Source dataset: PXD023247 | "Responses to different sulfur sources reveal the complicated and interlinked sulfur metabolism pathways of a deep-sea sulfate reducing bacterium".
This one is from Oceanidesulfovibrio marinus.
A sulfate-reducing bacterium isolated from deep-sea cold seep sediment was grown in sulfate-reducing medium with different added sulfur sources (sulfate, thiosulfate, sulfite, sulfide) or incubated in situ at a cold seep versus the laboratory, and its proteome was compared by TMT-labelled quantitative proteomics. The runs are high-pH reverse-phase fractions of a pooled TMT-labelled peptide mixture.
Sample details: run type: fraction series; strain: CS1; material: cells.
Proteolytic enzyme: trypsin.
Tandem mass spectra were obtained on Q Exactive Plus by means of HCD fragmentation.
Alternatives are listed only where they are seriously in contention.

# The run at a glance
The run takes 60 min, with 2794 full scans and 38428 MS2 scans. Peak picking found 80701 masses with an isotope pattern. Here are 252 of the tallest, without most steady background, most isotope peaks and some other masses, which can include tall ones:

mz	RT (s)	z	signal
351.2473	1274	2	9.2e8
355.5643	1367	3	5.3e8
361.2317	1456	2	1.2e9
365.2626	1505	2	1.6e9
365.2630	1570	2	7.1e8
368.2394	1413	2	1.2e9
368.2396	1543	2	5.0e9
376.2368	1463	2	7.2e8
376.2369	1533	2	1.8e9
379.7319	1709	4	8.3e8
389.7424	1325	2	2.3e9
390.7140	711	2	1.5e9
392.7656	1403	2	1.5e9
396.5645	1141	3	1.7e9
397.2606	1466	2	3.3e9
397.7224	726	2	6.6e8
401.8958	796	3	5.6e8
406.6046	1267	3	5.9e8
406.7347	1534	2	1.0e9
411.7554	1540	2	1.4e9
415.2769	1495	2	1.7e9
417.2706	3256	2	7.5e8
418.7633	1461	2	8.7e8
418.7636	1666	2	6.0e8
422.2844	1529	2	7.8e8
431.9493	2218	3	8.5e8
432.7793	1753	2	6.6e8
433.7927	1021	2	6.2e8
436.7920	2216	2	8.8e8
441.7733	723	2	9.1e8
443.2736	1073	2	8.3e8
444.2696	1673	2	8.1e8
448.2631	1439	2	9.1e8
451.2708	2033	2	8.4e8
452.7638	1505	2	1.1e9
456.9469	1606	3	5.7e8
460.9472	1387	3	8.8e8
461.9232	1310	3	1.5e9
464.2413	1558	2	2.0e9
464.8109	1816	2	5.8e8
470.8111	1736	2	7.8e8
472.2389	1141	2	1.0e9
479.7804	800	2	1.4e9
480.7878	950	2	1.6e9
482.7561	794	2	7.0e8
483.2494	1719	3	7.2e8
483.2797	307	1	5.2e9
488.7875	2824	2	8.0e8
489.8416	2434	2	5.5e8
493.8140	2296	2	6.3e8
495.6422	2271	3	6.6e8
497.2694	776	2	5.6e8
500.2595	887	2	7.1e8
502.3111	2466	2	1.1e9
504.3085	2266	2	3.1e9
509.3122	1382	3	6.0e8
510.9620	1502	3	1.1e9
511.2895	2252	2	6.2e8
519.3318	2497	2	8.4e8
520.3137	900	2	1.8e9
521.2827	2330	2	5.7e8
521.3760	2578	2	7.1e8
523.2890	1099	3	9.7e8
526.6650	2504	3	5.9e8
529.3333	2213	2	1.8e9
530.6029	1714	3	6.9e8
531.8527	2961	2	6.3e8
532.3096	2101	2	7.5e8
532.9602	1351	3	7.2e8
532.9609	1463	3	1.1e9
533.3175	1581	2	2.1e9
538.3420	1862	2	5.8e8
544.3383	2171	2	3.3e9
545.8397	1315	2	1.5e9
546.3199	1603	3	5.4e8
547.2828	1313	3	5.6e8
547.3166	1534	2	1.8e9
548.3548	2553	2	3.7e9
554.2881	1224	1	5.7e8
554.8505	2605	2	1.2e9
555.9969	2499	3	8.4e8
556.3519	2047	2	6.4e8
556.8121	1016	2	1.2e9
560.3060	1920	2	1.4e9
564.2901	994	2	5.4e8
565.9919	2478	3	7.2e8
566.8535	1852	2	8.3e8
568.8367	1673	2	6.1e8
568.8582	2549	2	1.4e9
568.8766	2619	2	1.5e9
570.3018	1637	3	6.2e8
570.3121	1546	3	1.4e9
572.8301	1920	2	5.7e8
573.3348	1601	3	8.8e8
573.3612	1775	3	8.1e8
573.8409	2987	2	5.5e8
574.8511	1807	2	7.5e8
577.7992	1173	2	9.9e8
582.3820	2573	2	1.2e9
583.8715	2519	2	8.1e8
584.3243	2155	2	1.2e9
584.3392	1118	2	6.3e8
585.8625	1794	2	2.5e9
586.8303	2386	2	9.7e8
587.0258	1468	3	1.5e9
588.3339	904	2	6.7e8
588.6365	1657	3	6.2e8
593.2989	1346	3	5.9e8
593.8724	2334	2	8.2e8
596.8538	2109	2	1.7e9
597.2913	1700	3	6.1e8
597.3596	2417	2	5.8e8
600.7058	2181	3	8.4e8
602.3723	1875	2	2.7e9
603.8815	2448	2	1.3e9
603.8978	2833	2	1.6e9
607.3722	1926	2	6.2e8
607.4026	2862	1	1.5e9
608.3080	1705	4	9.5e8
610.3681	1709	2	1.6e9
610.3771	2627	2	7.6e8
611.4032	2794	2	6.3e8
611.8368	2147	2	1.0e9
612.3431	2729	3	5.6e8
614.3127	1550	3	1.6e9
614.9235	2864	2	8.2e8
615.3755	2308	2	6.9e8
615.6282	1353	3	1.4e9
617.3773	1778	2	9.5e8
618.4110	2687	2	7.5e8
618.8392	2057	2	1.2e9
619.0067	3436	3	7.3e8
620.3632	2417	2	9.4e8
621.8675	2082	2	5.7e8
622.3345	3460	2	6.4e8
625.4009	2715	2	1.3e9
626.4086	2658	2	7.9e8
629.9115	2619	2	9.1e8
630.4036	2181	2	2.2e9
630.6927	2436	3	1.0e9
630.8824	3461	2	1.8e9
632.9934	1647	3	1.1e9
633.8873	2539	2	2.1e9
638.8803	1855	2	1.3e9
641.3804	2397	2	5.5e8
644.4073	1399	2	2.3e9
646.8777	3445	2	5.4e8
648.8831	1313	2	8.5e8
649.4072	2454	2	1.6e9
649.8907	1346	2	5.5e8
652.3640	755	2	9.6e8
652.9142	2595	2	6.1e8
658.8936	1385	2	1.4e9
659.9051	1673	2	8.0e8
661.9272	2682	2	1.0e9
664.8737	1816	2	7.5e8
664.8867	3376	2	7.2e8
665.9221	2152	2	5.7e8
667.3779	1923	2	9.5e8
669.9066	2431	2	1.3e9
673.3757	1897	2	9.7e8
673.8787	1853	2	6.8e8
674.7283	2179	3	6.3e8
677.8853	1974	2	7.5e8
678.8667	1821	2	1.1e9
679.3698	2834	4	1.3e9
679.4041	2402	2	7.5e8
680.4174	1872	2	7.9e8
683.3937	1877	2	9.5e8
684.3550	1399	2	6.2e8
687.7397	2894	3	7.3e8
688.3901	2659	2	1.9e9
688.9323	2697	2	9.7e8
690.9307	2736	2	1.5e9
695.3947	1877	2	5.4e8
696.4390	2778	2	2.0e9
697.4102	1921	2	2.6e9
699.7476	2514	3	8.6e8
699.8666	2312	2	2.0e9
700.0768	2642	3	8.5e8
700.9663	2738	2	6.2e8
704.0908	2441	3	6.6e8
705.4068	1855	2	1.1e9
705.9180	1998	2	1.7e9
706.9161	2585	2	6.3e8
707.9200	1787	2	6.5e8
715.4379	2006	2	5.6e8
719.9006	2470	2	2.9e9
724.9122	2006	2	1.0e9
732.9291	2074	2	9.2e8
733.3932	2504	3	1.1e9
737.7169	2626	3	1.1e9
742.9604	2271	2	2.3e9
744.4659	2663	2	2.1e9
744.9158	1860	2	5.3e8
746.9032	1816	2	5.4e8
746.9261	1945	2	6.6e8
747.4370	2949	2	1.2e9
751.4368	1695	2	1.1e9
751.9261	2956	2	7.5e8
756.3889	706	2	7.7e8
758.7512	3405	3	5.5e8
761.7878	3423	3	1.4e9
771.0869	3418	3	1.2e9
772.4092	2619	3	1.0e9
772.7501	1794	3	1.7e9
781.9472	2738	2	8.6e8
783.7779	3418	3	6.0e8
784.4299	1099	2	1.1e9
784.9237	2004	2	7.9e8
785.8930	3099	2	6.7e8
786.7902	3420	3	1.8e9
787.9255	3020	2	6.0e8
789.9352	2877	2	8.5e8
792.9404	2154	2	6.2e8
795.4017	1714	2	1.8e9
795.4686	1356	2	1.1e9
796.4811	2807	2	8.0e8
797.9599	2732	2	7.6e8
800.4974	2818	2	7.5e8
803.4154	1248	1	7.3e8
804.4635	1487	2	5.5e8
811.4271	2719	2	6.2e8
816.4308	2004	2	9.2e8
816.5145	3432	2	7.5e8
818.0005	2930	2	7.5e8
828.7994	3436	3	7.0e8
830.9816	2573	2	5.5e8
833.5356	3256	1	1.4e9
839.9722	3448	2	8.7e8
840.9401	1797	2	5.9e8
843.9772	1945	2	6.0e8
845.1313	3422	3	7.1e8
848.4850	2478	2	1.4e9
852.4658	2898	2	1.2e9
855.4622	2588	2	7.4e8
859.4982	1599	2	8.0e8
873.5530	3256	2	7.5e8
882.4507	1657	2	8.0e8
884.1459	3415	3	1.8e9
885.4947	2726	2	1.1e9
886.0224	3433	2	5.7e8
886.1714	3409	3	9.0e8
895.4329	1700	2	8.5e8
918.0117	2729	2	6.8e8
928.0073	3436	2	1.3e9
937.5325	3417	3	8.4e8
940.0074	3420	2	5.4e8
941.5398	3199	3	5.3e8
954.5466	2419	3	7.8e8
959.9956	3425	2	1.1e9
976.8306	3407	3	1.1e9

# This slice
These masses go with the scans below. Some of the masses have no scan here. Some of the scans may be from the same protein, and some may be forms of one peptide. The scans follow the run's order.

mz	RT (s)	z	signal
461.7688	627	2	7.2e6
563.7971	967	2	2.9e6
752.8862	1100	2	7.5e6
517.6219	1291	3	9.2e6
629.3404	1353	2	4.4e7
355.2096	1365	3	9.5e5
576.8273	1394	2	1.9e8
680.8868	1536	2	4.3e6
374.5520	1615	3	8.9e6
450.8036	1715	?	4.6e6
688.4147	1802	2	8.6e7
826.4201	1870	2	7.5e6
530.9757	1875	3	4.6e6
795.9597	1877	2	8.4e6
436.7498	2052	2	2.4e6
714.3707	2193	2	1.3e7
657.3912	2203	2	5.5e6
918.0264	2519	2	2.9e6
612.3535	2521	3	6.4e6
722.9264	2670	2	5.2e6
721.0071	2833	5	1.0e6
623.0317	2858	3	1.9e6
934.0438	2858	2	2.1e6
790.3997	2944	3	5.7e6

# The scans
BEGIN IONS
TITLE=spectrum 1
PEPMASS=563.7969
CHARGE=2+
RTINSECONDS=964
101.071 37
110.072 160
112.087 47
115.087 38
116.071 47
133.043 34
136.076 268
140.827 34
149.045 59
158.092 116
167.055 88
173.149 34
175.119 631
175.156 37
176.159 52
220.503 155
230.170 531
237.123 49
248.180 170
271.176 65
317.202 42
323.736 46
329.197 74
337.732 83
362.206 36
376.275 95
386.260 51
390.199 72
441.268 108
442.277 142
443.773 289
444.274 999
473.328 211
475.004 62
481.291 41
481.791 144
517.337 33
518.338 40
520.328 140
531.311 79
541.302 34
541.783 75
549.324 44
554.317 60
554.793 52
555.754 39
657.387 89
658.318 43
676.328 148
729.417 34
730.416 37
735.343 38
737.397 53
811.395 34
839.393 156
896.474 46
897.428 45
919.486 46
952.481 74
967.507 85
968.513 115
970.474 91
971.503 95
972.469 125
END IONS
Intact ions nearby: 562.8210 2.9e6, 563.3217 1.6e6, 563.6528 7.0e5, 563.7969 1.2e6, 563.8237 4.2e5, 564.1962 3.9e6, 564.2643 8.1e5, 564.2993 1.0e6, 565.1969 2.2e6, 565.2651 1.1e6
Labelled peaks:
| m/z | ion |
|---|---|
| 175.12 | y1 +R |
| 737.40 | y7 |
| 390.20 | b1 +(+229.16)-C(+57.02) |
| 676.33 | b5 |
| 839.39 | b6 +Y |
| 952.48 | b7 +I |
| 158.09 | y1-NH3 |
| 271.18 | y2-NH3 |
| 658.32 | b5-H2O |
| 362.21 | a1 |
| 811.40 | a6 |
| 554.79 | precursor-H2O++ |
| 112.09 | Imm-R-NH3 |
| 133.04 | Imm-C(cam) |
| 136.08 | Imm-Y |
| 230.17 | tag ion |
Likeliest peptide: (+229.16)-C(+57.02)GAGTYIR
Match probability: 55%
Protein: tRNA pseudouridine synthase B (truB, A0ABX6NL40), if the peptide is right

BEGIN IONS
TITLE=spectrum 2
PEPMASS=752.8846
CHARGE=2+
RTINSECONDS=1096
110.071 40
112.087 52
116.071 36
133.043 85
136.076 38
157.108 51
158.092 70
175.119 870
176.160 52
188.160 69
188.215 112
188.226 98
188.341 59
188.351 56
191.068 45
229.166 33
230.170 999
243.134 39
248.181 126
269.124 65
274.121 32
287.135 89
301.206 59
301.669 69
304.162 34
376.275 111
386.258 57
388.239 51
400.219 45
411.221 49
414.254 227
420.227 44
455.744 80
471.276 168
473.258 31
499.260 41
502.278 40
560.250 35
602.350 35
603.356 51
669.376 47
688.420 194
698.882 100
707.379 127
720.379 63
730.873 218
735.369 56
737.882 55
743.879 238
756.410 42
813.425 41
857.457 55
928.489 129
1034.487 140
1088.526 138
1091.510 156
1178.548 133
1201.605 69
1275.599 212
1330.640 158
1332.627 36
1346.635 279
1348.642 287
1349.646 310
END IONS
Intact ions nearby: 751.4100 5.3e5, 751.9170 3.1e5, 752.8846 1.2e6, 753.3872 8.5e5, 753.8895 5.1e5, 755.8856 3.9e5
Labelled peaks:
| m/z | ion |
|---|---|
| 175.12 | y1 +R |
| 304.16 | y2 +E |
| 1034.49 | y9 |
| 1091.51 | y10 +G |
| 1178.55 | y11 +S |
| 414.25 | b2 +(+229.16)-PS |
| 471.28 | b3 +G |
| 669.38 | b5 +PT |
| 756.41 | b6 +S |
| 857.46 | b7 +T |
| 928.49 | b8 +A |
| 1088.53 | b9 +C(+57.02) |
| 1201.61 | b10 +L |
| 1330.64 | b11 +E |
| 157.11 | y1-H2O |
| 158.09 | y1-NH3 |
| 287.14 | y2-NH3 |
| 400.22 | y3-NH3 |
| 560.25 | y4-NH3 |
| 386.26 | a2 |
| 743.88 | precursor-H2O++ |
| 112.09 | Imm-R-NH3 |
| 133.04 | Imm-C(cam) |
| 230.17 | tag ion |
Likeliest peptide: (+229.16)-PSGPTSTAC(+57.02)LER
Match probability: 99%
Protein: tRNA pseudouridine synthase B (truB, A0ABX6NL40)

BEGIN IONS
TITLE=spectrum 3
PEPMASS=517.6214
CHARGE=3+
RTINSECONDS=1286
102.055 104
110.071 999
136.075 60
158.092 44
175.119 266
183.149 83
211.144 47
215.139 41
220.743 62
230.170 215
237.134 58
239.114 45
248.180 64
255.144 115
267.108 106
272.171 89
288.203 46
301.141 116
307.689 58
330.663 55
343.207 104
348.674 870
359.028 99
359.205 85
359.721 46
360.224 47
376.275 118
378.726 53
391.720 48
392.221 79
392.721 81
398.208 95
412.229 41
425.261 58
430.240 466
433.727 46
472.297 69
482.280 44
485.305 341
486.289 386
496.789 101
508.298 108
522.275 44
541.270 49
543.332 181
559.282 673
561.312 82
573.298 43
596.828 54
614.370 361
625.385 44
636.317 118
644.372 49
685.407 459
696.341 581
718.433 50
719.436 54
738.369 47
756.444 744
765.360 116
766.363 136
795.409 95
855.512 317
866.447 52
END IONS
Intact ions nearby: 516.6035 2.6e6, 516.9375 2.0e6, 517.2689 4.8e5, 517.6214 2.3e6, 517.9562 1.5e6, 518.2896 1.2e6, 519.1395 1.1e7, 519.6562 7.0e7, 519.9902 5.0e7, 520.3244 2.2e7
Labelled peaks:
| m/z | ion |
|---|---|
| 175.12 | y1 +R |
| 272.17 | y2 +P |
| 359.21 | y3 +S |
| 430.24 | y4 +A |
| 559.28 | y5 +E |
| 696.34 | y6 +H |
| 348.67 | y6++ |
| 795.41 | y7 +V |
| 398.21 | y7++ |
| 866.45 | y8 +A |
| 433.73 | y8++ |
| 472.30 | b2 +(+229.16)-EL |
| 543.33 | b3 +A |
| 614.37 | b4 +A |
| 685.41 | b5 +A |
| 756.44 | b6 +A |
| 855.51 | b7 +V |
| 496.79 | b8++ +H |
| 561.31 | b9++ +E |
| 596.83 | b10++ +A |
| 158.09 | y1-NH3 |
| 255.14 | y2-NH3 |
| 412.23 | y4-H2O |
| 541.27 | y5-H2O |
| 237.13 | internal VH |
| 239.11 | internal HE-CO |
| 267.11 | internal HE |
| 102.06 | Imm-E |
| 110.07 | Imm-H |
| 230.17 | tag ion |
Likeliest peptide: (+229.16)-ELAAAAVHEASPR
Match probability: 99%
Protein: PAS domain S-box protein (DQK91_16350, A0A6P1ZER2)

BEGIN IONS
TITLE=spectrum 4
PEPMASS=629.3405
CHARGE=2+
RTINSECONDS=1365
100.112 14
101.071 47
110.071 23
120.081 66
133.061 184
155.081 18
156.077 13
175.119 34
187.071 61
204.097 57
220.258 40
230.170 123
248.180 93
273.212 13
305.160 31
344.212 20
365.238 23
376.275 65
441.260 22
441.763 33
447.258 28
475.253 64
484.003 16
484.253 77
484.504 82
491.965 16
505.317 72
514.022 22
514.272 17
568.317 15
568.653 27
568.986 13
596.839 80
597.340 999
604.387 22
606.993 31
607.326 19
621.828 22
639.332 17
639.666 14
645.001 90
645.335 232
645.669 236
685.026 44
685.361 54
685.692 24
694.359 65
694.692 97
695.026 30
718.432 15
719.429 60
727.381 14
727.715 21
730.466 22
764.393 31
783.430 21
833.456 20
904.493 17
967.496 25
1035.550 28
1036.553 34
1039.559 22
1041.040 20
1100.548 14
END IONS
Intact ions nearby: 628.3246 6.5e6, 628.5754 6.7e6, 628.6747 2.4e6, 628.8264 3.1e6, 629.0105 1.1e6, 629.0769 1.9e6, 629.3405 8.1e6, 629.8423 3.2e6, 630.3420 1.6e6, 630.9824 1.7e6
Labelled peaks:
| m/z | ion |
|---|---|
| 376.28 | y1 +K(+229.16) |
| 783.43 | y4 +PM(+15.99)Y |
| 344.21 | b2 +(+229.16)-GG |
| 475.25 | b3 +M |
| 719.43 | y4-CH4SO |
| 447.26 | a3 |
| 597.34 | precursor-CH4SO++ |
| 230.17 | tag ion |
Likeliest peptide: (+229.16)-GGMPM(+15.99)YK(+229.16)
Match probability: 90%
Protein: Glycosyltransferase family 2 protein (E8L03_05495, A0ABX6NDV1)

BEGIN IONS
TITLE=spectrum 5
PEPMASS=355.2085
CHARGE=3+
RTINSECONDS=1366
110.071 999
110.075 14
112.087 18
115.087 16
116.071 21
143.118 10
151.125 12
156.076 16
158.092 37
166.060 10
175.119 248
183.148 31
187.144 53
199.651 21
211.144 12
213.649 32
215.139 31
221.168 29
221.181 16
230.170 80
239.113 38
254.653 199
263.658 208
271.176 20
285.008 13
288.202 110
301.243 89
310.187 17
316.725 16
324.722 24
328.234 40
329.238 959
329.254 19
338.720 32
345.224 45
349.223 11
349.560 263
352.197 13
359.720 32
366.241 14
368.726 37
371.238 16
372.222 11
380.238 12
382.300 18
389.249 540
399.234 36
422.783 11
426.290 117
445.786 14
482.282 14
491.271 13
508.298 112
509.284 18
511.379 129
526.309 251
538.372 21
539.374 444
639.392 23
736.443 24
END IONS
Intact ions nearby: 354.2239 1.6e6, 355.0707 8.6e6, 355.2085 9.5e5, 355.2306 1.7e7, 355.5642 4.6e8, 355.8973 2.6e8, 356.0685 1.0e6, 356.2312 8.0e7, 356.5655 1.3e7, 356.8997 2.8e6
Labelled peaks: -
Likeliest peptide: no peptide assigned
Seems to contain ions of: (+229.16)-VPLHTLR [z=3] - y1 175.12, y2 288.20, y3 389.25, b2 426.29, y4 526.31, b3 539.37, y5 639.39, y6 736.44

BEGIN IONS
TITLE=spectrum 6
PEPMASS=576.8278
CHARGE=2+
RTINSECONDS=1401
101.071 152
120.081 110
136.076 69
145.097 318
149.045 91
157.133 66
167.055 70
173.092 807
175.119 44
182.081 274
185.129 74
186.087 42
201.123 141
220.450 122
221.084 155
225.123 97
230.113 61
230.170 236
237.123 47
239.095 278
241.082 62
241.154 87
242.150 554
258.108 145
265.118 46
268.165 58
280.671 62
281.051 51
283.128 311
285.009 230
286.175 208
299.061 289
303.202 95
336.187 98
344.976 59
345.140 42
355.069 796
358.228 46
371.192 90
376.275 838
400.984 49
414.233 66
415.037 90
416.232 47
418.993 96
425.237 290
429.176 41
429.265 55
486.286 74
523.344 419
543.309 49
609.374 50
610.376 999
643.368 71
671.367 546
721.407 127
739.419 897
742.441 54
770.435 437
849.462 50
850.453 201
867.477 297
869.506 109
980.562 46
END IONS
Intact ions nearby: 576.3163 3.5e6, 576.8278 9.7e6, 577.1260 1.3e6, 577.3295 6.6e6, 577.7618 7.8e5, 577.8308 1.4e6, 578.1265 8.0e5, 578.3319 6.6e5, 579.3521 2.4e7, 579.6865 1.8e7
Labelled peaks: -
Likeliest peptide: no peptide assigned

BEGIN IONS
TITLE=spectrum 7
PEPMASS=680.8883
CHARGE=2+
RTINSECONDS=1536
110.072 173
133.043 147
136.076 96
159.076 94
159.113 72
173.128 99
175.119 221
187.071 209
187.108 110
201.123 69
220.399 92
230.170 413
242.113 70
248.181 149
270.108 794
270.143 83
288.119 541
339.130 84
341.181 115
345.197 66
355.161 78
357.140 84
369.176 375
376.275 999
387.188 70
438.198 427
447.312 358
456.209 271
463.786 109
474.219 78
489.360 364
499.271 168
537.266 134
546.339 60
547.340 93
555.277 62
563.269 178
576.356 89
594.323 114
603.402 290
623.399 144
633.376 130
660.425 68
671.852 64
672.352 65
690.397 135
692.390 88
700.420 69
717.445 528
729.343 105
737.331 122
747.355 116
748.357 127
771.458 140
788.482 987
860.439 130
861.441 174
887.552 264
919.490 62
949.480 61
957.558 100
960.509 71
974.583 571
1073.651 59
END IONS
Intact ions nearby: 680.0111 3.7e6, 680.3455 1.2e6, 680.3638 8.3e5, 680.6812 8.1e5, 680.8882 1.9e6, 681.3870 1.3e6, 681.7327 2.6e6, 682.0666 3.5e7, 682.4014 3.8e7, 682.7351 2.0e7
Labelled peaks:
| m/z | ion |
|---|---|
| 376.28 | y1 +K(+229.16) |
| 489.36 | y2 +L |
| 603.40 | y3 +N |
| 717.45 | y4 +N |
| 788.48 | y5 +A |
| 887.55 | y6 +V |
| 974.58 | y7 +S |
| 1073.65 | y8 +V |
| 187.07 | b2 +DA |
| 288.12 | b3 +T |
| 387.19 | b4 +V |
| 474.22 | b5 +S |
| 700.42 | y4-NH3 |
| 771.46 | y5-NH3 |
| 957.56 | y7-NH3 |
| 270.11 | b3-H2O |
| 369.18 | b4-H2O |
| 456.21 | b5-H2O |
| 555.28 | b6-H2O |
| 159.08 | a2 |
| 159.11 | internal VS-CO |
| 173.13 | internal TV-CO |
| 187.11 | internal VS |
| 201.12 | internal TV |
| 230.17 | tag ion |
Likeliest peptide: DATVSVANNLK(+229.16)
Match probability: 99%
Protein: Glycosyltransferase family 2 protein (E8L03_05495, A0ABX6NDV1)

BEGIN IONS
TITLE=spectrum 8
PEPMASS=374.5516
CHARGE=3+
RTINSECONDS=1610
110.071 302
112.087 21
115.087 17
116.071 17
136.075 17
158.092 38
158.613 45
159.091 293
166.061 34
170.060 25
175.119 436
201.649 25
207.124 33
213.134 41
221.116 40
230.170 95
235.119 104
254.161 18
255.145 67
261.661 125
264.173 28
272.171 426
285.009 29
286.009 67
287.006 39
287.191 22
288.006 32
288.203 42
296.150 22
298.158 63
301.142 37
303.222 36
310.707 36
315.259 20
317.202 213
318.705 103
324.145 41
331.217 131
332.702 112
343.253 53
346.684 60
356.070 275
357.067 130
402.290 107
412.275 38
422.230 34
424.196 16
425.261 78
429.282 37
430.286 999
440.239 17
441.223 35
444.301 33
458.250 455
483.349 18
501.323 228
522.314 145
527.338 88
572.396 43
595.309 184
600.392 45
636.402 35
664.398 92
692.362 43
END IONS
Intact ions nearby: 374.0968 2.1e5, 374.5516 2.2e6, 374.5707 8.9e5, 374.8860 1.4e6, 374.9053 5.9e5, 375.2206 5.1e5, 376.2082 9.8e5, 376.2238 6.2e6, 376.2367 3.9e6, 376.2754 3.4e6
Labelled peaks:
| m/z | ion |
|---|---|
| 175.12 | y1 +R |
| 272.17 | y2 +P |
| 458.25 | y3 +W |
| 595.31 | y4 +H |
| 298.16 | y4++ |
| 692.36 | y5 +P |
| 346.68 | y5++ |
| 317.20 | b1 +(+229.16)-S |
| 430.29 | b2 +L |
| 527.34 | b3 +P |
| 664.40 | b4 +H |
| 332.70 | b4++ |
| 158.09 | y1-NH3 |
| 254.16 | y2-H2O |
| 255.15 | y2-NH3 |
| 440.24 | y3-H2O |
| 441.22 | y3-NH3 |
| 221.12 | y3-NH3++ |
| 412.28 | b2-H2O |
| 402.29 | a2 |
| 636.40 | a4 |
| 207.12 | internal PH-CO |
| 235.12 | internal PH |
| 296.15 | internal HW-CO |
| 324.15 | internal HW |
| 110.07 | Imm-H |
| 112.09 | Imm-R-NH3 |
| 159.09 | Imm-W |
| 230.17 | tag ion |
Likeliest peptide: (+229.16)-SLPHWPR
Match probability: 99%
Protein: tRNA pseudouridine synthase B (truB, A0ABX6NL40)
Probable co-eluting peptide: (+229.16)-ITGVPHLR [z=3] - y2 288.20, y3 425.26, b2 444.30, b3 501.32, y4 522.31, b4 600.39

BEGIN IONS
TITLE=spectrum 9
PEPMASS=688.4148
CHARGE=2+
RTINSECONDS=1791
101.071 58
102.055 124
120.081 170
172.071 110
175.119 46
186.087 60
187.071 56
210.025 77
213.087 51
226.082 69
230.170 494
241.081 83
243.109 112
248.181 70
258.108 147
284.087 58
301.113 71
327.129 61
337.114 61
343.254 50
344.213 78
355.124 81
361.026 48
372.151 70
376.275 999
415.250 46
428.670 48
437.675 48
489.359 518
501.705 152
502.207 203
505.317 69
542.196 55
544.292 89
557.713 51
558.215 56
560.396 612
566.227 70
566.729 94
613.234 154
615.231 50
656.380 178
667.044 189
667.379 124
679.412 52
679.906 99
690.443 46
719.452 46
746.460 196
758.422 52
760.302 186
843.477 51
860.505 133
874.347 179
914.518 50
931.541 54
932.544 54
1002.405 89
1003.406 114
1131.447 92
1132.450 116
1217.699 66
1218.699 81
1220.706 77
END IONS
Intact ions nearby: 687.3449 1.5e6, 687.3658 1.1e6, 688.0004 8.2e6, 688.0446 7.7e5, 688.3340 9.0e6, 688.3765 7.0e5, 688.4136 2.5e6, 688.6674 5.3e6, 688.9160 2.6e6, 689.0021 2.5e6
Labelled peaks:
| m/z | ion |
|---|---|
| 376.28 | y1 +K(+229.16) |
| 505.32 | y2 +E |
| 719.45 | y4 +TI |
| 344.21 | b1 +(+229.16)-N |
| 415.25 | b2 +A |
| 544.29 | b3 +E |
| 758.42 | b5 +LT |
| 679.41 | precursor-H2O++ |
| 679.91 | precursor-NH3++ |
| 102.06 | Imm-E |
| 230.17 | tag ion |
Likeliest peptide: (+229.16)-NAELTIEK(+229.16)
Match probability: 99%
Protein: Glycosyltransferase family 2 protein (E8L03_05495, A0ABX6NDV1)

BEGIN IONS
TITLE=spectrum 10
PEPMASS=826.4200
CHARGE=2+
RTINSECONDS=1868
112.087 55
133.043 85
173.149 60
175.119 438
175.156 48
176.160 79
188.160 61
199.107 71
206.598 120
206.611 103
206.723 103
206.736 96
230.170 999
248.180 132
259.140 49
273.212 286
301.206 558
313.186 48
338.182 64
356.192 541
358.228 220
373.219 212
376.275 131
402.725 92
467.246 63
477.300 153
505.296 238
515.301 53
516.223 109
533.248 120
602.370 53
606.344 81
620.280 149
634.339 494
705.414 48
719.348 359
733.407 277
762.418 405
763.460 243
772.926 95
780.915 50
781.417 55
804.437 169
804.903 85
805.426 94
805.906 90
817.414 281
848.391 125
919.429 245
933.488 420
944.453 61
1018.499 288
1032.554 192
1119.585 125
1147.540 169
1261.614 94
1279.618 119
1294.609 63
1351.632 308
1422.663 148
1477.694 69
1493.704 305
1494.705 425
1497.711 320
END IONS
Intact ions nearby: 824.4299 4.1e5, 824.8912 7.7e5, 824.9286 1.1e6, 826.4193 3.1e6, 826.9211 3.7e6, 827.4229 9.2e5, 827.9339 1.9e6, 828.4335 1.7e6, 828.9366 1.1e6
Labelled peaks:
| m/z | ion |
|---|---|
| 175.12 | y1 +R |
| 373.22 | y3 +PT |
| 533.25 | y4 +C(+57.02) |
| 620.28 | y5 +S |
| 719.35 | y6 +V |
| 848.39 | y7 +E |
| 919.43 | y8 +A |
| 1018.50 | y9 +V |
| 1147.54 | y10 +E |
| 1294.61 | y11 +F |
| 1351.63 | y12 +G |
| 301.21 | b1 +(+229.16)-A |
| 358.23 | b2 +G |
| 505.30 | b3 +F |
| 634.34 | b4 +E |
| 733.41 | b5 +V |
| 804.44 | b6 +A |
| 933.49 | b7 +E |
| 1032.55 | b8 +V |
| 1119.59 | b9 +S |
| 1279.62 | b10 +C(+57.02) |
| 259.14 | y2-NH3 |
| 356.19 | y3-NH3 |
| 516.22 | y4-NH3 |
| 1261.61 | b10-H2O |
| 273.21 | a1 |
| 477.30 | a3 |
| 606.34 | a4 |
| 705.41 | a5 |
| 817.41 | precursor-H2O++ |
| 199.11 | internal PT |
| 112.09 | Imm-R-NH3 |
| 133.04 | Imm-C(cam) |
| 230.17 | tag ion |
Likeliest peptide: (+229.16)-AGFEVAEVSC(+57.02)PTR
Match probability: 99%
Protein: Glycosyltransferase family 2 protein (E8L03_05495, A0ABX6NDV1)

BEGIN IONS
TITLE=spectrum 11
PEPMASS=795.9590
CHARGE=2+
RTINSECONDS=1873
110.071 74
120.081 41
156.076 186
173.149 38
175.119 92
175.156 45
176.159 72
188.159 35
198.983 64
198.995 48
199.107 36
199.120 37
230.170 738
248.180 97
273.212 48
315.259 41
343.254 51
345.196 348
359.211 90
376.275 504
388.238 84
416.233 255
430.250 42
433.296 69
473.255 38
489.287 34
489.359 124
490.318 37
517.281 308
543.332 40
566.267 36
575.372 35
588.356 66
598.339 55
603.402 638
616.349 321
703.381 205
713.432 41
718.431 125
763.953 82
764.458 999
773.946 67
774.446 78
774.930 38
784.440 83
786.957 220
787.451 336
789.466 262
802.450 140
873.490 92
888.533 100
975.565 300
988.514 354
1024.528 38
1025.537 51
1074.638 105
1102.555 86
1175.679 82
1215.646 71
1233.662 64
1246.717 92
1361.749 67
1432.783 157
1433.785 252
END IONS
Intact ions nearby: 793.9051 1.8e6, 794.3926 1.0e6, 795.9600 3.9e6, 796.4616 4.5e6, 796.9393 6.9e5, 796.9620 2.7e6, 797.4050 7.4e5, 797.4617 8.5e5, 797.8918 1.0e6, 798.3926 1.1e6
Against scan 7, this peptide measures about 230.14 Da heavier. The peaks in common include scan 7's y1, y2 and y3.
Labelled peaks:
| m/z | ion |
|---|---|
| 376.28 | y1 +K(+229.16) |
| 489.36 | y2 +L |
| 603.40 | y3 +N |
| 718.43 | y4 +N(+0.98) |
| 789.47 | y5 +A |
| 888.53 | y6 +V |
| 975.57 | y7 +S |
| 1074.64 | y8 +V |
| 1175.68 | y9 +T |
| 1246.72 | y10 +A |
| 345.20 | b1 +(+229.16)-D |
| 416.23 | b2 +A |
| 517.28 | b3 +T |
| 616.35 | b4 +V |
| 703.38 | b5 +S |
| 802.45 | b6 +V |
| 873.49 | b7 +A |
| 988.51 | b8 +N(+0.98) |
| 1102.56 | b9 +N |
| 1215.65 | b10 +L |
| 598.34 | b4-H2O |
| 784.44 | b6-H2O |
| 388.24 | a2 |
| 489.29 | a3 |
| 588.36 | a4 |
| 786.96 | precursor-H2O++ |
| 787.45 | precursor-NH3++ |
| 230.17 | tag ion |
Likeliest peptide: (+229.16)-DATVSVAN(+0.98)NLK(+229.16)
Match probability: 99%
Protein: Glycosyltransferase family 2 protein (E8L03_05495, A0ABX6NDV1)

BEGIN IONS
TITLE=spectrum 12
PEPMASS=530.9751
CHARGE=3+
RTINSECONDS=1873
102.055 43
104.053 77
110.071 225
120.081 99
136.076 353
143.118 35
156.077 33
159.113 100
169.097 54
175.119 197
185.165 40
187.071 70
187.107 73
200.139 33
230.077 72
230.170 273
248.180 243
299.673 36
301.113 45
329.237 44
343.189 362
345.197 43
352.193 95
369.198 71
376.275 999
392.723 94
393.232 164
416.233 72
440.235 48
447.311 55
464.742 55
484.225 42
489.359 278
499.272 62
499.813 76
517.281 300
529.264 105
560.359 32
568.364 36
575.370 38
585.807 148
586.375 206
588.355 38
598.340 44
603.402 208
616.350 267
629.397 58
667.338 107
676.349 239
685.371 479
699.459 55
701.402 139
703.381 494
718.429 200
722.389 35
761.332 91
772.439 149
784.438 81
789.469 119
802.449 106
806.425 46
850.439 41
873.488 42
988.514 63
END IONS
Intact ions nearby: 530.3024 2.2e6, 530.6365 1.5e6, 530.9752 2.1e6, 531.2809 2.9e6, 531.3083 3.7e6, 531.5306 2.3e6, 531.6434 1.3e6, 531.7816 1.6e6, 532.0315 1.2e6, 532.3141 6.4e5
Same neutral mass as scan 11, in a different charge state and at about the same time. Shared peaks include scan 11's b6, b7, b8, y1, y2, y3, y4 and y5.
Labelled peaks:
| m/z | ion |
|---|---|
| 376.28 | y1 +K(+229.16) |
| 489.36 | y2 +L |
| 603.40 | y3 +N |
| 718.43 | y4 +N(+0.98) |
| 789.47 | y5 +A |
| 345.20 | b1 +(+229.16)-D |
| 416.23 | b2 +A |
| 517.28 | b3 +T |
| 616.35 | b4 +V |
| 703.38 | b5 +S |
| 802.45 | b6 +V |
| 873.49 | b7 +A |
| 988.51 | b8 +N(+0.98) |
| 586.38 | y3-NH3 |
| 701.40 | y4-NH3 |
| 772.44 | y5-NH3 |
| 499.27 | b3-H2O |
| 598.34 | b4-H2O |
| 685.37 | b5-H2O |
| 784.44 | b6-H2O |
| 588.36 | a4 |
| 159.11 | internal VS-CO |
| 169.10 | internal VS-H2O |
| 187.07 | internal AN(+0.98) |
| 187.11 | internal VS |
| 230.08 | internal N(+0.98)N |
| 301.11 | internal AN(+0.98)N |
| 230.17 | tag ion |
Likeliest peptide: (+229.16)-DATVSVAN(+0.98)NLK(+229.16)
Match probability: 99%
Protein: Glycosyltransferase family 2 protein (E8L03_05495, A0ABX6NDV1)

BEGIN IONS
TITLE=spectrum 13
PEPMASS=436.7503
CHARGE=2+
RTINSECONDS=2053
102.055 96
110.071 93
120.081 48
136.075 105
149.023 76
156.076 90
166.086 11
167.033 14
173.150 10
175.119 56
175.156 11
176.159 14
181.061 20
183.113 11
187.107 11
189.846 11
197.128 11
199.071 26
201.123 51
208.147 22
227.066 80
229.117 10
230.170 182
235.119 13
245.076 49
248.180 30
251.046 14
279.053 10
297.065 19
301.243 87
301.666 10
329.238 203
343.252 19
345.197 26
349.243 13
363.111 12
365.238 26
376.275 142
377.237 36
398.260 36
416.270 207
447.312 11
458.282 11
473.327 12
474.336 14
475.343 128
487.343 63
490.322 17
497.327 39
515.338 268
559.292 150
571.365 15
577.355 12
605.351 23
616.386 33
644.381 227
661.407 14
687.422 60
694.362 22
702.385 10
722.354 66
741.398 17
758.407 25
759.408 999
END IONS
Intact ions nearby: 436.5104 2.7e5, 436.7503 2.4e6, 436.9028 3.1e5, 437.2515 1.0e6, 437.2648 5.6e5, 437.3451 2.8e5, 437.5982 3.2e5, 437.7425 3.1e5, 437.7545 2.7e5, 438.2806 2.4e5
Labelled peaks: -
Likeliest peptide: unidentified

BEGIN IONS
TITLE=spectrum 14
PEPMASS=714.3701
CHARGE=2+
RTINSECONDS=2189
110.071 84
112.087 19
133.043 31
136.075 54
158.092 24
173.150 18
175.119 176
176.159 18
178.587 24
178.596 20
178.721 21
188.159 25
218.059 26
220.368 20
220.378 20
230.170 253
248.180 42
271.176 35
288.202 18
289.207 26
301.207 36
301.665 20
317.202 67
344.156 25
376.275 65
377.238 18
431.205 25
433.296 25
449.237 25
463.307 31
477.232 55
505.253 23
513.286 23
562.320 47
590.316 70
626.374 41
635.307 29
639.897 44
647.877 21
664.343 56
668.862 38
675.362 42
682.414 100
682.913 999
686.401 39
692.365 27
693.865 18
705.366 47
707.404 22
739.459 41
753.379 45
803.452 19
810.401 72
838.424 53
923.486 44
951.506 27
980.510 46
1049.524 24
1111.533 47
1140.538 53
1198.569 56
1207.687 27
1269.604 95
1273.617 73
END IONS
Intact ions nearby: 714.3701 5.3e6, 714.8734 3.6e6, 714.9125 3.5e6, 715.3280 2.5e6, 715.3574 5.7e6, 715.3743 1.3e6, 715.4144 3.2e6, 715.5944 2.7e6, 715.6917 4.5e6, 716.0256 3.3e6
Labelled peaks:
| m/z | ion |
|---|---|
| 175.12 | y1 +R |
| 288.20 | y2 +L |
| 505.25 | y4 +GC(+57.02) |
| 675.36 | y6 +GL |
| 838.42 | y7 +Y |
| 951.51 | y8 +I |
| 1111.53 | y9 +C(+57.02) |
| 317.20 | b1 +(+229.16)-S |
| 477.23 | b2 +C(+57.02) |
| 590.32 | b3 +I |
| 753.38 | b4 +Y |
| 810.40 | b5 +G |
| 923.49 | b6 +L |
| 980.51 | b7 +G |
| 1140.54 | b8 +C(+57.02) |
| 158.09 | y1-NH3 |
| 271.18 | y2-NH3 |
| 431.21 | y3-NH3 |
| 289.21 | a1 |
| 449.24 | a2 |
| 562.32 | a3 |
| 705.37 | precursor-H2O++ |
| 112.09 | Imm-R-NH3 |
| 133.04 | Imm-C(cam) |
| 136.08 | Imm-Y |
| 230.17 | tag ion |
Likeliest peptide: (+229.16)-SC(+57.02)IYGLGC(+57.02)LR
Match probability: 99%
Protein: Glycosyltransferase family 2 protein (E8L03_05495, A0ABX6NDV1)

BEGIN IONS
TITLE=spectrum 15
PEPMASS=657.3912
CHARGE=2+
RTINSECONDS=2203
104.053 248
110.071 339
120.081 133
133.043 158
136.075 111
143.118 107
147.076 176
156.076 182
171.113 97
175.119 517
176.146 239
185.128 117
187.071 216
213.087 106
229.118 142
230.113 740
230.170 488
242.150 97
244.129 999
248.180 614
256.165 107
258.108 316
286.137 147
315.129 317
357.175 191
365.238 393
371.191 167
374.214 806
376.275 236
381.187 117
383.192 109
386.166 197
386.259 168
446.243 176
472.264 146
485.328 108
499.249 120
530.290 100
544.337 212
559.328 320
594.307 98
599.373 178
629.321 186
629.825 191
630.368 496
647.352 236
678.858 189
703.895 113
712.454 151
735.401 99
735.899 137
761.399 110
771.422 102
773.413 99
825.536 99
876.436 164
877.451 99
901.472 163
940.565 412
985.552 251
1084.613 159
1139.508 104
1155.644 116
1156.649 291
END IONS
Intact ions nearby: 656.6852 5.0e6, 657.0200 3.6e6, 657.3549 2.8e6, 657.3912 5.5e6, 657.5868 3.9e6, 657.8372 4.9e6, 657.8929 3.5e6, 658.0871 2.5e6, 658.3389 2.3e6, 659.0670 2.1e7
Labelled peaks:
| m/z | ion |
|---|---|
| 175.12 | y1 +R |
| 374.21 | y3 +AQ |
| 386.26 | b2 +(+229.16)-GV |
| 485.33 | b3 +V |
| 599.37 | b4 +N |
| 712.45 | b5 +I |
| 825.54 | b6 +L |
| 940.57 | b7 +D |
| 230.17 | tag ion |
Likeliest peptide: (+229.16)-GVVNILDAQR
Match probability: 99%
Protein: DUF853 family protein (E8L03_16895, A0ABX6NJV7)

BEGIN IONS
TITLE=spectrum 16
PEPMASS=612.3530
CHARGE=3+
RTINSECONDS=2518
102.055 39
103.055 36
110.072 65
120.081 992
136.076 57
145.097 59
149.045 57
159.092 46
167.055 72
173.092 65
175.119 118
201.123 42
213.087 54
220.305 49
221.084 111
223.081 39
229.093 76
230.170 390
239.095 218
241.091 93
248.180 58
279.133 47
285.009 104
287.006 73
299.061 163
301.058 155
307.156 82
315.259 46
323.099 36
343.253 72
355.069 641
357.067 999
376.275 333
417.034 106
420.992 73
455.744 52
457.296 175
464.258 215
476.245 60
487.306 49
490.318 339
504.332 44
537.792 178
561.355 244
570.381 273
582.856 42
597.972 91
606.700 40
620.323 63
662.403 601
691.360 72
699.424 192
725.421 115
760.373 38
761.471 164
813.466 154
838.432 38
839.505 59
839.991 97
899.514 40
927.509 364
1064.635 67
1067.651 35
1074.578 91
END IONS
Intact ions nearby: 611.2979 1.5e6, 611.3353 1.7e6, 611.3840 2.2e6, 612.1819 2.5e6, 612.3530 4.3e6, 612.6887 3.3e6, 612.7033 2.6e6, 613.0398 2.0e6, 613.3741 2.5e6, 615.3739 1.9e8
Labelled peaks:
| m/z | ion |
|---|---|
| 376.28 | y1 +K(+229.16) |
| 490.32 | y2 +N |
| 561.36 | y3 +A |
| 662.40 | y4 +T |
| 761.47 | y5 +V |
| 457.30 | b2 +(+229.16)-NL |
| 570.38 | b3 +L |
| 699.42 | b4 +E |
| 813.47 | b5 +N |
| 927.51 | b6 +N |
| 1074.58 | b7 +F |
| 899.51 | a6 |
| 145.10 | internal TA-CO |
| 173.09 | internal TA |
| 201.12 | internal VT |
| 229.09 | internal NN |
| 102.06 | Imm-E |
| 120.08 | Imm-F |
| 230.17 | tag ion |
Likeliest peptide: (+229.16)-NLLENNFVTANK(+229.16)
Match probability: 98%
Protein: Uncharacterized protein (E8L03_12250, A0ABX6NGF7)

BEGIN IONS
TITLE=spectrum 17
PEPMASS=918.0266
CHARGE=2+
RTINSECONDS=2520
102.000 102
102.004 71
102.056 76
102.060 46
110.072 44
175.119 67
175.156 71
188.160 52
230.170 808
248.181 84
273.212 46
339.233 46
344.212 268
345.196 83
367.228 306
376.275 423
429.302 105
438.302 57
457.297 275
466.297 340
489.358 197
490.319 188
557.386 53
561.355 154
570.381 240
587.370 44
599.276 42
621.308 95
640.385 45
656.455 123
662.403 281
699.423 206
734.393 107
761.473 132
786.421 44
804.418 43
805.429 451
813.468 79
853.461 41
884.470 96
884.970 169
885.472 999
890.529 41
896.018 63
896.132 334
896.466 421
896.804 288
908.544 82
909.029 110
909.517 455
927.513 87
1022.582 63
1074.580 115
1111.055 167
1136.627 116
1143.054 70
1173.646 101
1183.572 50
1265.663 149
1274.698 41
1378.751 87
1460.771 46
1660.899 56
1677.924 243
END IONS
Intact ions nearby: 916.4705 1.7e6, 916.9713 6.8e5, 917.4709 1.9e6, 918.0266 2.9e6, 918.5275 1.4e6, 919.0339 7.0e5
Same neutral mass as scan 16, at another charge and at about the same time. Recurring here: scan 16's b5, b6, b7, y1, y2, y3, y4 and y5.
Labelled peaks:
| m/z | ion |
|---|---|
| 376.28 | y1 +K(+229.16) |
| 490.32 | y2 +N |
| 561.36 | y3 +A |
| 662.40 | y4 +T |
| 761.47 | y5 +V |
| 908.54 | y6 +F |
| 1022.58 | y7 +N |
| 1136.63 | y8 +N |
| 1265.66 | y9 +E |
| 1378.75 | y10 +L |
| 344.21 | b1 +(+229.16)-N |
| 457.30 | b2 +L |
| 570.38 | b3 +L |
| 699.42 | b4 +E |
| 813.47 | b5 +N |
| 927.51 | b6 +N |
| 1074.58 | b7 +F |
| 1173.65 | b8 +V |
| 1274.70 | b9 +T |
| 890.53 | y6-H2O |
| 429.30 | a2 |
| 909.52 | precursor-NH3++ |
| 102.06 | Imm-E |
| 230.17 | tag ion |
Likeliest peptide: (+229.16)-NLLENNFVTANK(+229.16)
Match probability: 99%
Protein: Uncharacterized protein (E8L03_12250, A0ABX6NGF7)

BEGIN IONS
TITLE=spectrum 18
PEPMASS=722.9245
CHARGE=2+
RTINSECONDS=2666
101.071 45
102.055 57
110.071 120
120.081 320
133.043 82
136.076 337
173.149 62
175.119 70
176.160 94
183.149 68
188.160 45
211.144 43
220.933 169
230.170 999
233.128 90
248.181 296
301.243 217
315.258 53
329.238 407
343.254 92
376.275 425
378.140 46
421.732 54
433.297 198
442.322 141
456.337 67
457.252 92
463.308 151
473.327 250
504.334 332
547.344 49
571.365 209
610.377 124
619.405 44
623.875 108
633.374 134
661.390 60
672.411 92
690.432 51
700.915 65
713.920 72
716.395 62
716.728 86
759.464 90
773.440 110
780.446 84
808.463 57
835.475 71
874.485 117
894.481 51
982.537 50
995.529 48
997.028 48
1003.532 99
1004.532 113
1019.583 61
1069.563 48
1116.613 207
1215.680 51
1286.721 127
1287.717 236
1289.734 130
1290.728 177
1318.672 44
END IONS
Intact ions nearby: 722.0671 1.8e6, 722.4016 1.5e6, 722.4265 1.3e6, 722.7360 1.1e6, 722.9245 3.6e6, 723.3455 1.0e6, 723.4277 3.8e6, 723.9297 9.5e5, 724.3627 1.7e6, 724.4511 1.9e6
Labelled peaks:
| m/z | ion |
|---|---|
| 376.28 | y1 +K(+229.16) |
| 463.31 | y2 +S |
| 610.38 | y3 +F |
| 773.44 | y4 +Y |
| 874.49 | y5 +T |
| 1003.53 | y6 +E |
| 1116.61 | y7 +L |
| 329.24 | b1 +(+229.16)-V |
| 442.32 | b2 +L |
| 571.37 | b3 +E |
| 672.41 | b4 +T |
| 835.48 | b5 +Y |
| 982.54 | b6 +F |
| 301.24 | a1 |
| 713.92 | precursor-H2O++ |
| 102.06 | Imm-E |
| 120.08 | Imm-F |
| 136.08 | Imm-Y |
| 230.17 | tag ion |
| 1004.53 | y6 M+1 |
Likeliest peptide: (+229.16)-VLETYFSK(+229.16)
Match probability: 99%
Protein: Prepilin-type N-terminal cleavage/methylation domain-containing protein (DQK91_00660, A0A6P1ZLT7)

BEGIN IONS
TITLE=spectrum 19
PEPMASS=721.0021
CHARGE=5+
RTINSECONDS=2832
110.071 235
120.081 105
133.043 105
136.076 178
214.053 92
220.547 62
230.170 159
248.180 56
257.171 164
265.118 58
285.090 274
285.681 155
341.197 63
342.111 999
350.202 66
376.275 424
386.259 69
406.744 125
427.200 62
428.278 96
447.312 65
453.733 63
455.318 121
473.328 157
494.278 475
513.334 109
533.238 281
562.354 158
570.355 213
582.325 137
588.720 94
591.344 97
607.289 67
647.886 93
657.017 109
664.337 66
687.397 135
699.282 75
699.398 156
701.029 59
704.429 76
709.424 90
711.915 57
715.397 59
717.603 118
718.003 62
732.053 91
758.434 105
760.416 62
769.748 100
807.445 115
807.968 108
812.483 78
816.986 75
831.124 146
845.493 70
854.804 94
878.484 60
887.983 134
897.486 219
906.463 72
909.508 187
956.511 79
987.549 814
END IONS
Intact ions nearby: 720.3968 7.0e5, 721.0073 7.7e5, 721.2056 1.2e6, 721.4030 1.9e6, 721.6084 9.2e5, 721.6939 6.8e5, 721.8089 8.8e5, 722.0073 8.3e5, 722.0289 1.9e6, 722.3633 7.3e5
Labelled peaks:
| m/z | ion |
|---|---|
| 376.28 | y1 +K(+229.16) |
| 513.33 | y2 +H |
| 257.17 | y2++ |
| 570.36 | y3 +G |
| 285.68 | y3++ |
| 699.40 | y4 +E |
| 350.20 | y4++ |
| 812.48 | y5 +L |
| 406.74 | y5++ |
| 591.34 | y10++ |
| 647.89 | y11++ +L |
| 704.43 | y12++ +I |
| 816.99 | y14++ +PQ |
| 845.49 | y15++ +G |
| 607.29 | b3 +(+229.16)-DFD |
| 582.33 | b7++ |
| 687.40 | b9++ +PI |
| 758.43 | b11++ +AA |
| 807.97 | b12++ +V |
| 887.98 | b13++ +C(+57.02) |
| 956.51 | b14++ +H |
| 657.02 | b15+++ +G |
| 732.05 | b17+++ +PQ |
| 769.75 | b18+++ +I |
| 807.45 | b19+++ +L |
| 831.12 | b20+++ +A |
| 854.80 | b21+++ +A |
| 878.48 | b22+++ +A |
| 897.49 | b23+++ +G |
| 341.20 | y4-H2O++ |
| 717.60 | precursor-NH3^5 |
| 455.32 | internal K(+229.16)P |
| 110.07 | Imm-H |
| 120.08 | Imm-F |
| 133.04 | Imm-C(cam) |
| 230.17 | tag ion |
Likeliest peptide: (+229.16)-DFDAAGK(+229.16)PIAAVC(+57.02)HGPQILAAAGVLEGHK(+229.16)
Match probability: 99%
Protein: DJ-1/PfpI family protein (E8L03_12615, A0ABX6NGM7)

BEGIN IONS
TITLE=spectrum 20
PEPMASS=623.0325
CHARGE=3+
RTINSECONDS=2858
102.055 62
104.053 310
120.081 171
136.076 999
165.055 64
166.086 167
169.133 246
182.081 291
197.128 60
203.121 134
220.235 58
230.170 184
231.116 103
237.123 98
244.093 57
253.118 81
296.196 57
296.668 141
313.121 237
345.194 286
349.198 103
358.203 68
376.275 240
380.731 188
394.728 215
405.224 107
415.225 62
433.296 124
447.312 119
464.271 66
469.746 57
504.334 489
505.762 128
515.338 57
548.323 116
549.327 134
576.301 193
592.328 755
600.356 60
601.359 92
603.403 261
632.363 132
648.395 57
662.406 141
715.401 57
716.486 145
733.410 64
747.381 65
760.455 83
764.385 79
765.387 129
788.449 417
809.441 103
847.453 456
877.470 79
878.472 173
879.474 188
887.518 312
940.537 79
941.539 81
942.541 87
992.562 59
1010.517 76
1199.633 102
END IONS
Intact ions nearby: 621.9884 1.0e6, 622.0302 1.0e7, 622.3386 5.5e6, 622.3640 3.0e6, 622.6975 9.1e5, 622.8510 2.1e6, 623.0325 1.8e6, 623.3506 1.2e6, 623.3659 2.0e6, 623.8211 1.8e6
Labelled peaks:
| m/z | ion |
|---|---|
| 376.28 | y1 +K(+229.16) |
| 447.31 | y2 +A |
| 504.33 | y3 +G |
| 603.40 | y4 +V |
| 716.49 | y5 +L |
| 515.34 | b3 +(+229.16)-ALT |
| 662.41 | b4 +F |
| 809.44 | b5 +M(+15.99) |
| 102.06 | Imm-E |
| 104.05 | Imm-M |
| 120.08 | Imm-F |
| 230.17 | tag ion |
Likeliest peptide: (+229.16)-ALTFM(+15.99)ENVLVGAK(+229.16)
Match probability: 99%
Protein: Glycosyltransferase family 2 protein (E8L03_05495, A0ABX6NDV1)

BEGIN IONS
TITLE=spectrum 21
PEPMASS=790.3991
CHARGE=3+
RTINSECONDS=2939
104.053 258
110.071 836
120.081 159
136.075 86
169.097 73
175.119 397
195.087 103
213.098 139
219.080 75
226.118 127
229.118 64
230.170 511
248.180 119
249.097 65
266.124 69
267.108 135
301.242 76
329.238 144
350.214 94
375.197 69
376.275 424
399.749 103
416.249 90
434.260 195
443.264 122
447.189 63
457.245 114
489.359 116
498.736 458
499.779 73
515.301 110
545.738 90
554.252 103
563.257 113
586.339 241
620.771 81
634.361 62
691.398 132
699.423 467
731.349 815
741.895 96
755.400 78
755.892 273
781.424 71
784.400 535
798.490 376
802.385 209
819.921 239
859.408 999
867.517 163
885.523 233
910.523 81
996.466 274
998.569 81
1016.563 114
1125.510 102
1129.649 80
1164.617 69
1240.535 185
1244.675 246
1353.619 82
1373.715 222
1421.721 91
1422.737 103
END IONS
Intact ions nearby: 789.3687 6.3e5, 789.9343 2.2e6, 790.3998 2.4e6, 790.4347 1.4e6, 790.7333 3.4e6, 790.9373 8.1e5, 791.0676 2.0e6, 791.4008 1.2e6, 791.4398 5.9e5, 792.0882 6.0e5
Labelled peaks:
| m/z | ion |
|---|---|
| 175.12 | y1 +R |
| 375.20 | y3 +AE |
| 731.35 | y6 +PQM |
| 802.39 | y7 +A |
| 859.41 | y8 +G |
| 996.47 | y9 +H |
| 498.74 | y9++ |
| 1125.51 | y10 +E |
| 563.26 | y10++ |
| 1240.54 | y11 +D |
| 620.77 | y11++ |
| 1353.62 | y12 +L |
| 329.24 | b1 +(+229.16)-V |
| 515.30 | b3 +GE |
| 586.34 | b4 +A |
| 699.42 | b5 +L |
| 798.49 | b6 +V |
| 885.52 | b7 +S |
| 1016.56 | b8 +M |
| 1129.65 | b9 +L |
| 1244.68 | b10 +D |
| 1373.72 | b11 +E |
| 755.89 | b12++ +H |
| 784.40 | b13++ +G |
| 819.92 | b14++ +A |
| 554.25 | y10-H2O++ |
| 867.52 | b7-H2O |
| 301.24 | a1 |
| 169.10 | internal AP |
| 195.09 | internal HG |
| 219.08 | internal SM |
| 226.12 | internal PQ |
| 229.12 | internal LD |
| 249.10 | internal EH-H2O |
| 266.12 | internal HGA |
| 267.11 | internal EH |
| 447.19 | internal SMLD |
| 104.05 | Imm-M |
| 110.07 | Imm-H |
| 230.17 | tag ion |
Likeliest peptide: (+229.16)-VGEALVSMLDEHGAPQMAER
Match probability: 99%
Protein: DUF853 family protein (E8L03_16895, A0ABX6NJV7)

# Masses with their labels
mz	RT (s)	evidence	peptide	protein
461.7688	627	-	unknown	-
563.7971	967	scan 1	(+229.16)-C(+57.02)GAGTYIR (uncertain)	truB, if the peptide is right
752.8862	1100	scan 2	(+229.16)-PSGPTSTAC(+57.02)LER	truB
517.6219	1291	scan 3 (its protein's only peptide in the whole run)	(+229.16)-ELAAAAVHEASPR	PAS domain S-box protein (A0A6P1ZER2) (rests on one peptide)
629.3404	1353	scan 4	(+229.16)-GGMPM(+15.99)YK(+229.16)	Glycosyltransferase family 2 protein (A0ABX6NDV1)
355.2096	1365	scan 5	unknown	-
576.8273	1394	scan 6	unknown	-
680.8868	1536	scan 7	DATVSVANNLK(+229.16)	Glycosyltransferase family 2 protein (A0ABX6NDV1)
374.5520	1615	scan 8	(+229.16)-SLPHWPR	truB
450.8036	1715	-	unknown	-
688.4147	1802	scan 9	(+229.16)-NAELTIEK(+229.16)	Glycosyltransferase family 2 protein (A0ABX6NDV1)
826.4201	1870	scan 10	(+229.16)-AGFEVAEVSC(+57.02)PTR	Glycosyltransferase family 2 protein (A0ABX6NDV1)
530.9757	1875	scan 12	(+229.16)-DATVSVAN(+0.98)NLK(+229.16)	Glycosyltransferase family 2 protein (A0ABX6NDV1)
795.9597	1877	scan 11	(+229.16)-DATVSVAN(+0.98)NLK(+229.16)	Glycosyltransferase family 2 protein (A0ABX6NDV1)
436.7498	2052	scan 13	unknown	-
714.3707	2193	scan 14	(+229.16)-SC(+57.02)IYGLGC(+57.02)LR	Glycosyltransferase family 2 protein (A0ABX6NDV1)
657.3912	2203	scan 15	(+229.16)-GVVNILDAQR	DUF853 family protein (A0ABX6NJV7)
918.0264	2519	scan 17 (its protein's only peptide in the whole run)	(+229.16)-NLLENNFVTANK(+229.16)	Uncharacterized protein (A0ABX6NGF7) (rests on one peptide)
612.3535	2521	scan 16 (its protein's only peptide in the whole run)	(+229.16)-NLLENNFVTANK(+229.16)	Uncharacterized protein (A0ABX6NGF7) (rests on one peptide)
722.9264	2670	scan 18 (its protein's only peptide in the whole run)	(+229.16)-VLETYFSK(+229.16)	Prepilin-type N-terminal cleavage/methylation domain-containing protein (A0A6P1ZLT7) (rests on one peptide)
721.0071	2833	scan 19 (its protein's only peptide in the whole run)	(+229.16)-DFDAAGK(+229.16)PIAAVC(+57.02)HGPQILAAAGVLEGHK(+229.16)	DJ-1/PfpI family protein (A0ABX6NGM7) (rests on one peptide)
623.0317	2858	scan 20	(+229.16)-ALTFM(+15.99)ENVLVGAK(+229.16)	Glycosyltransferase family 2 protein (A0ABX6NDV1)
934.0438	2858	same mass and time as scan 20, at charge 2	(+229.16)-ALTFM(+15.99)ENVLVGAK(+229.16)	Glycosyltransferase family 2 protein (A0ABX6NDV1)
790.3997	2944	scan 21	(+229.16)-VGEALVSMLDEHGAPQMAER	DUF853 family protein (A0ABX6NJV7)

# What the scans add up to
- Scans 2 and 8: 2 peptides of tRNA pseudouridine synthase B (truB, A0ABX6NL40). These scans cover residues 15-26 and 232-238 of its 303 residues. Scan 1 may belong here too.
- Scans 4, 7, 9, 10, 11, 12, 14 and 20: 6 peptides of Glycosyltransferase family 2 protein (E8L03_05495, A0ABX6NDV1). These scans cover residues 15-22, 45-55, 129-135, 141-153, 194-206 and 219-228 of its 260 residues.
- Scans 15 and 21: 2 peptides of DUF853 family protein (E8L03_16895, A0ABX6NJV7). These scans cover residues 220-229 and 360-379 of its 491 residues.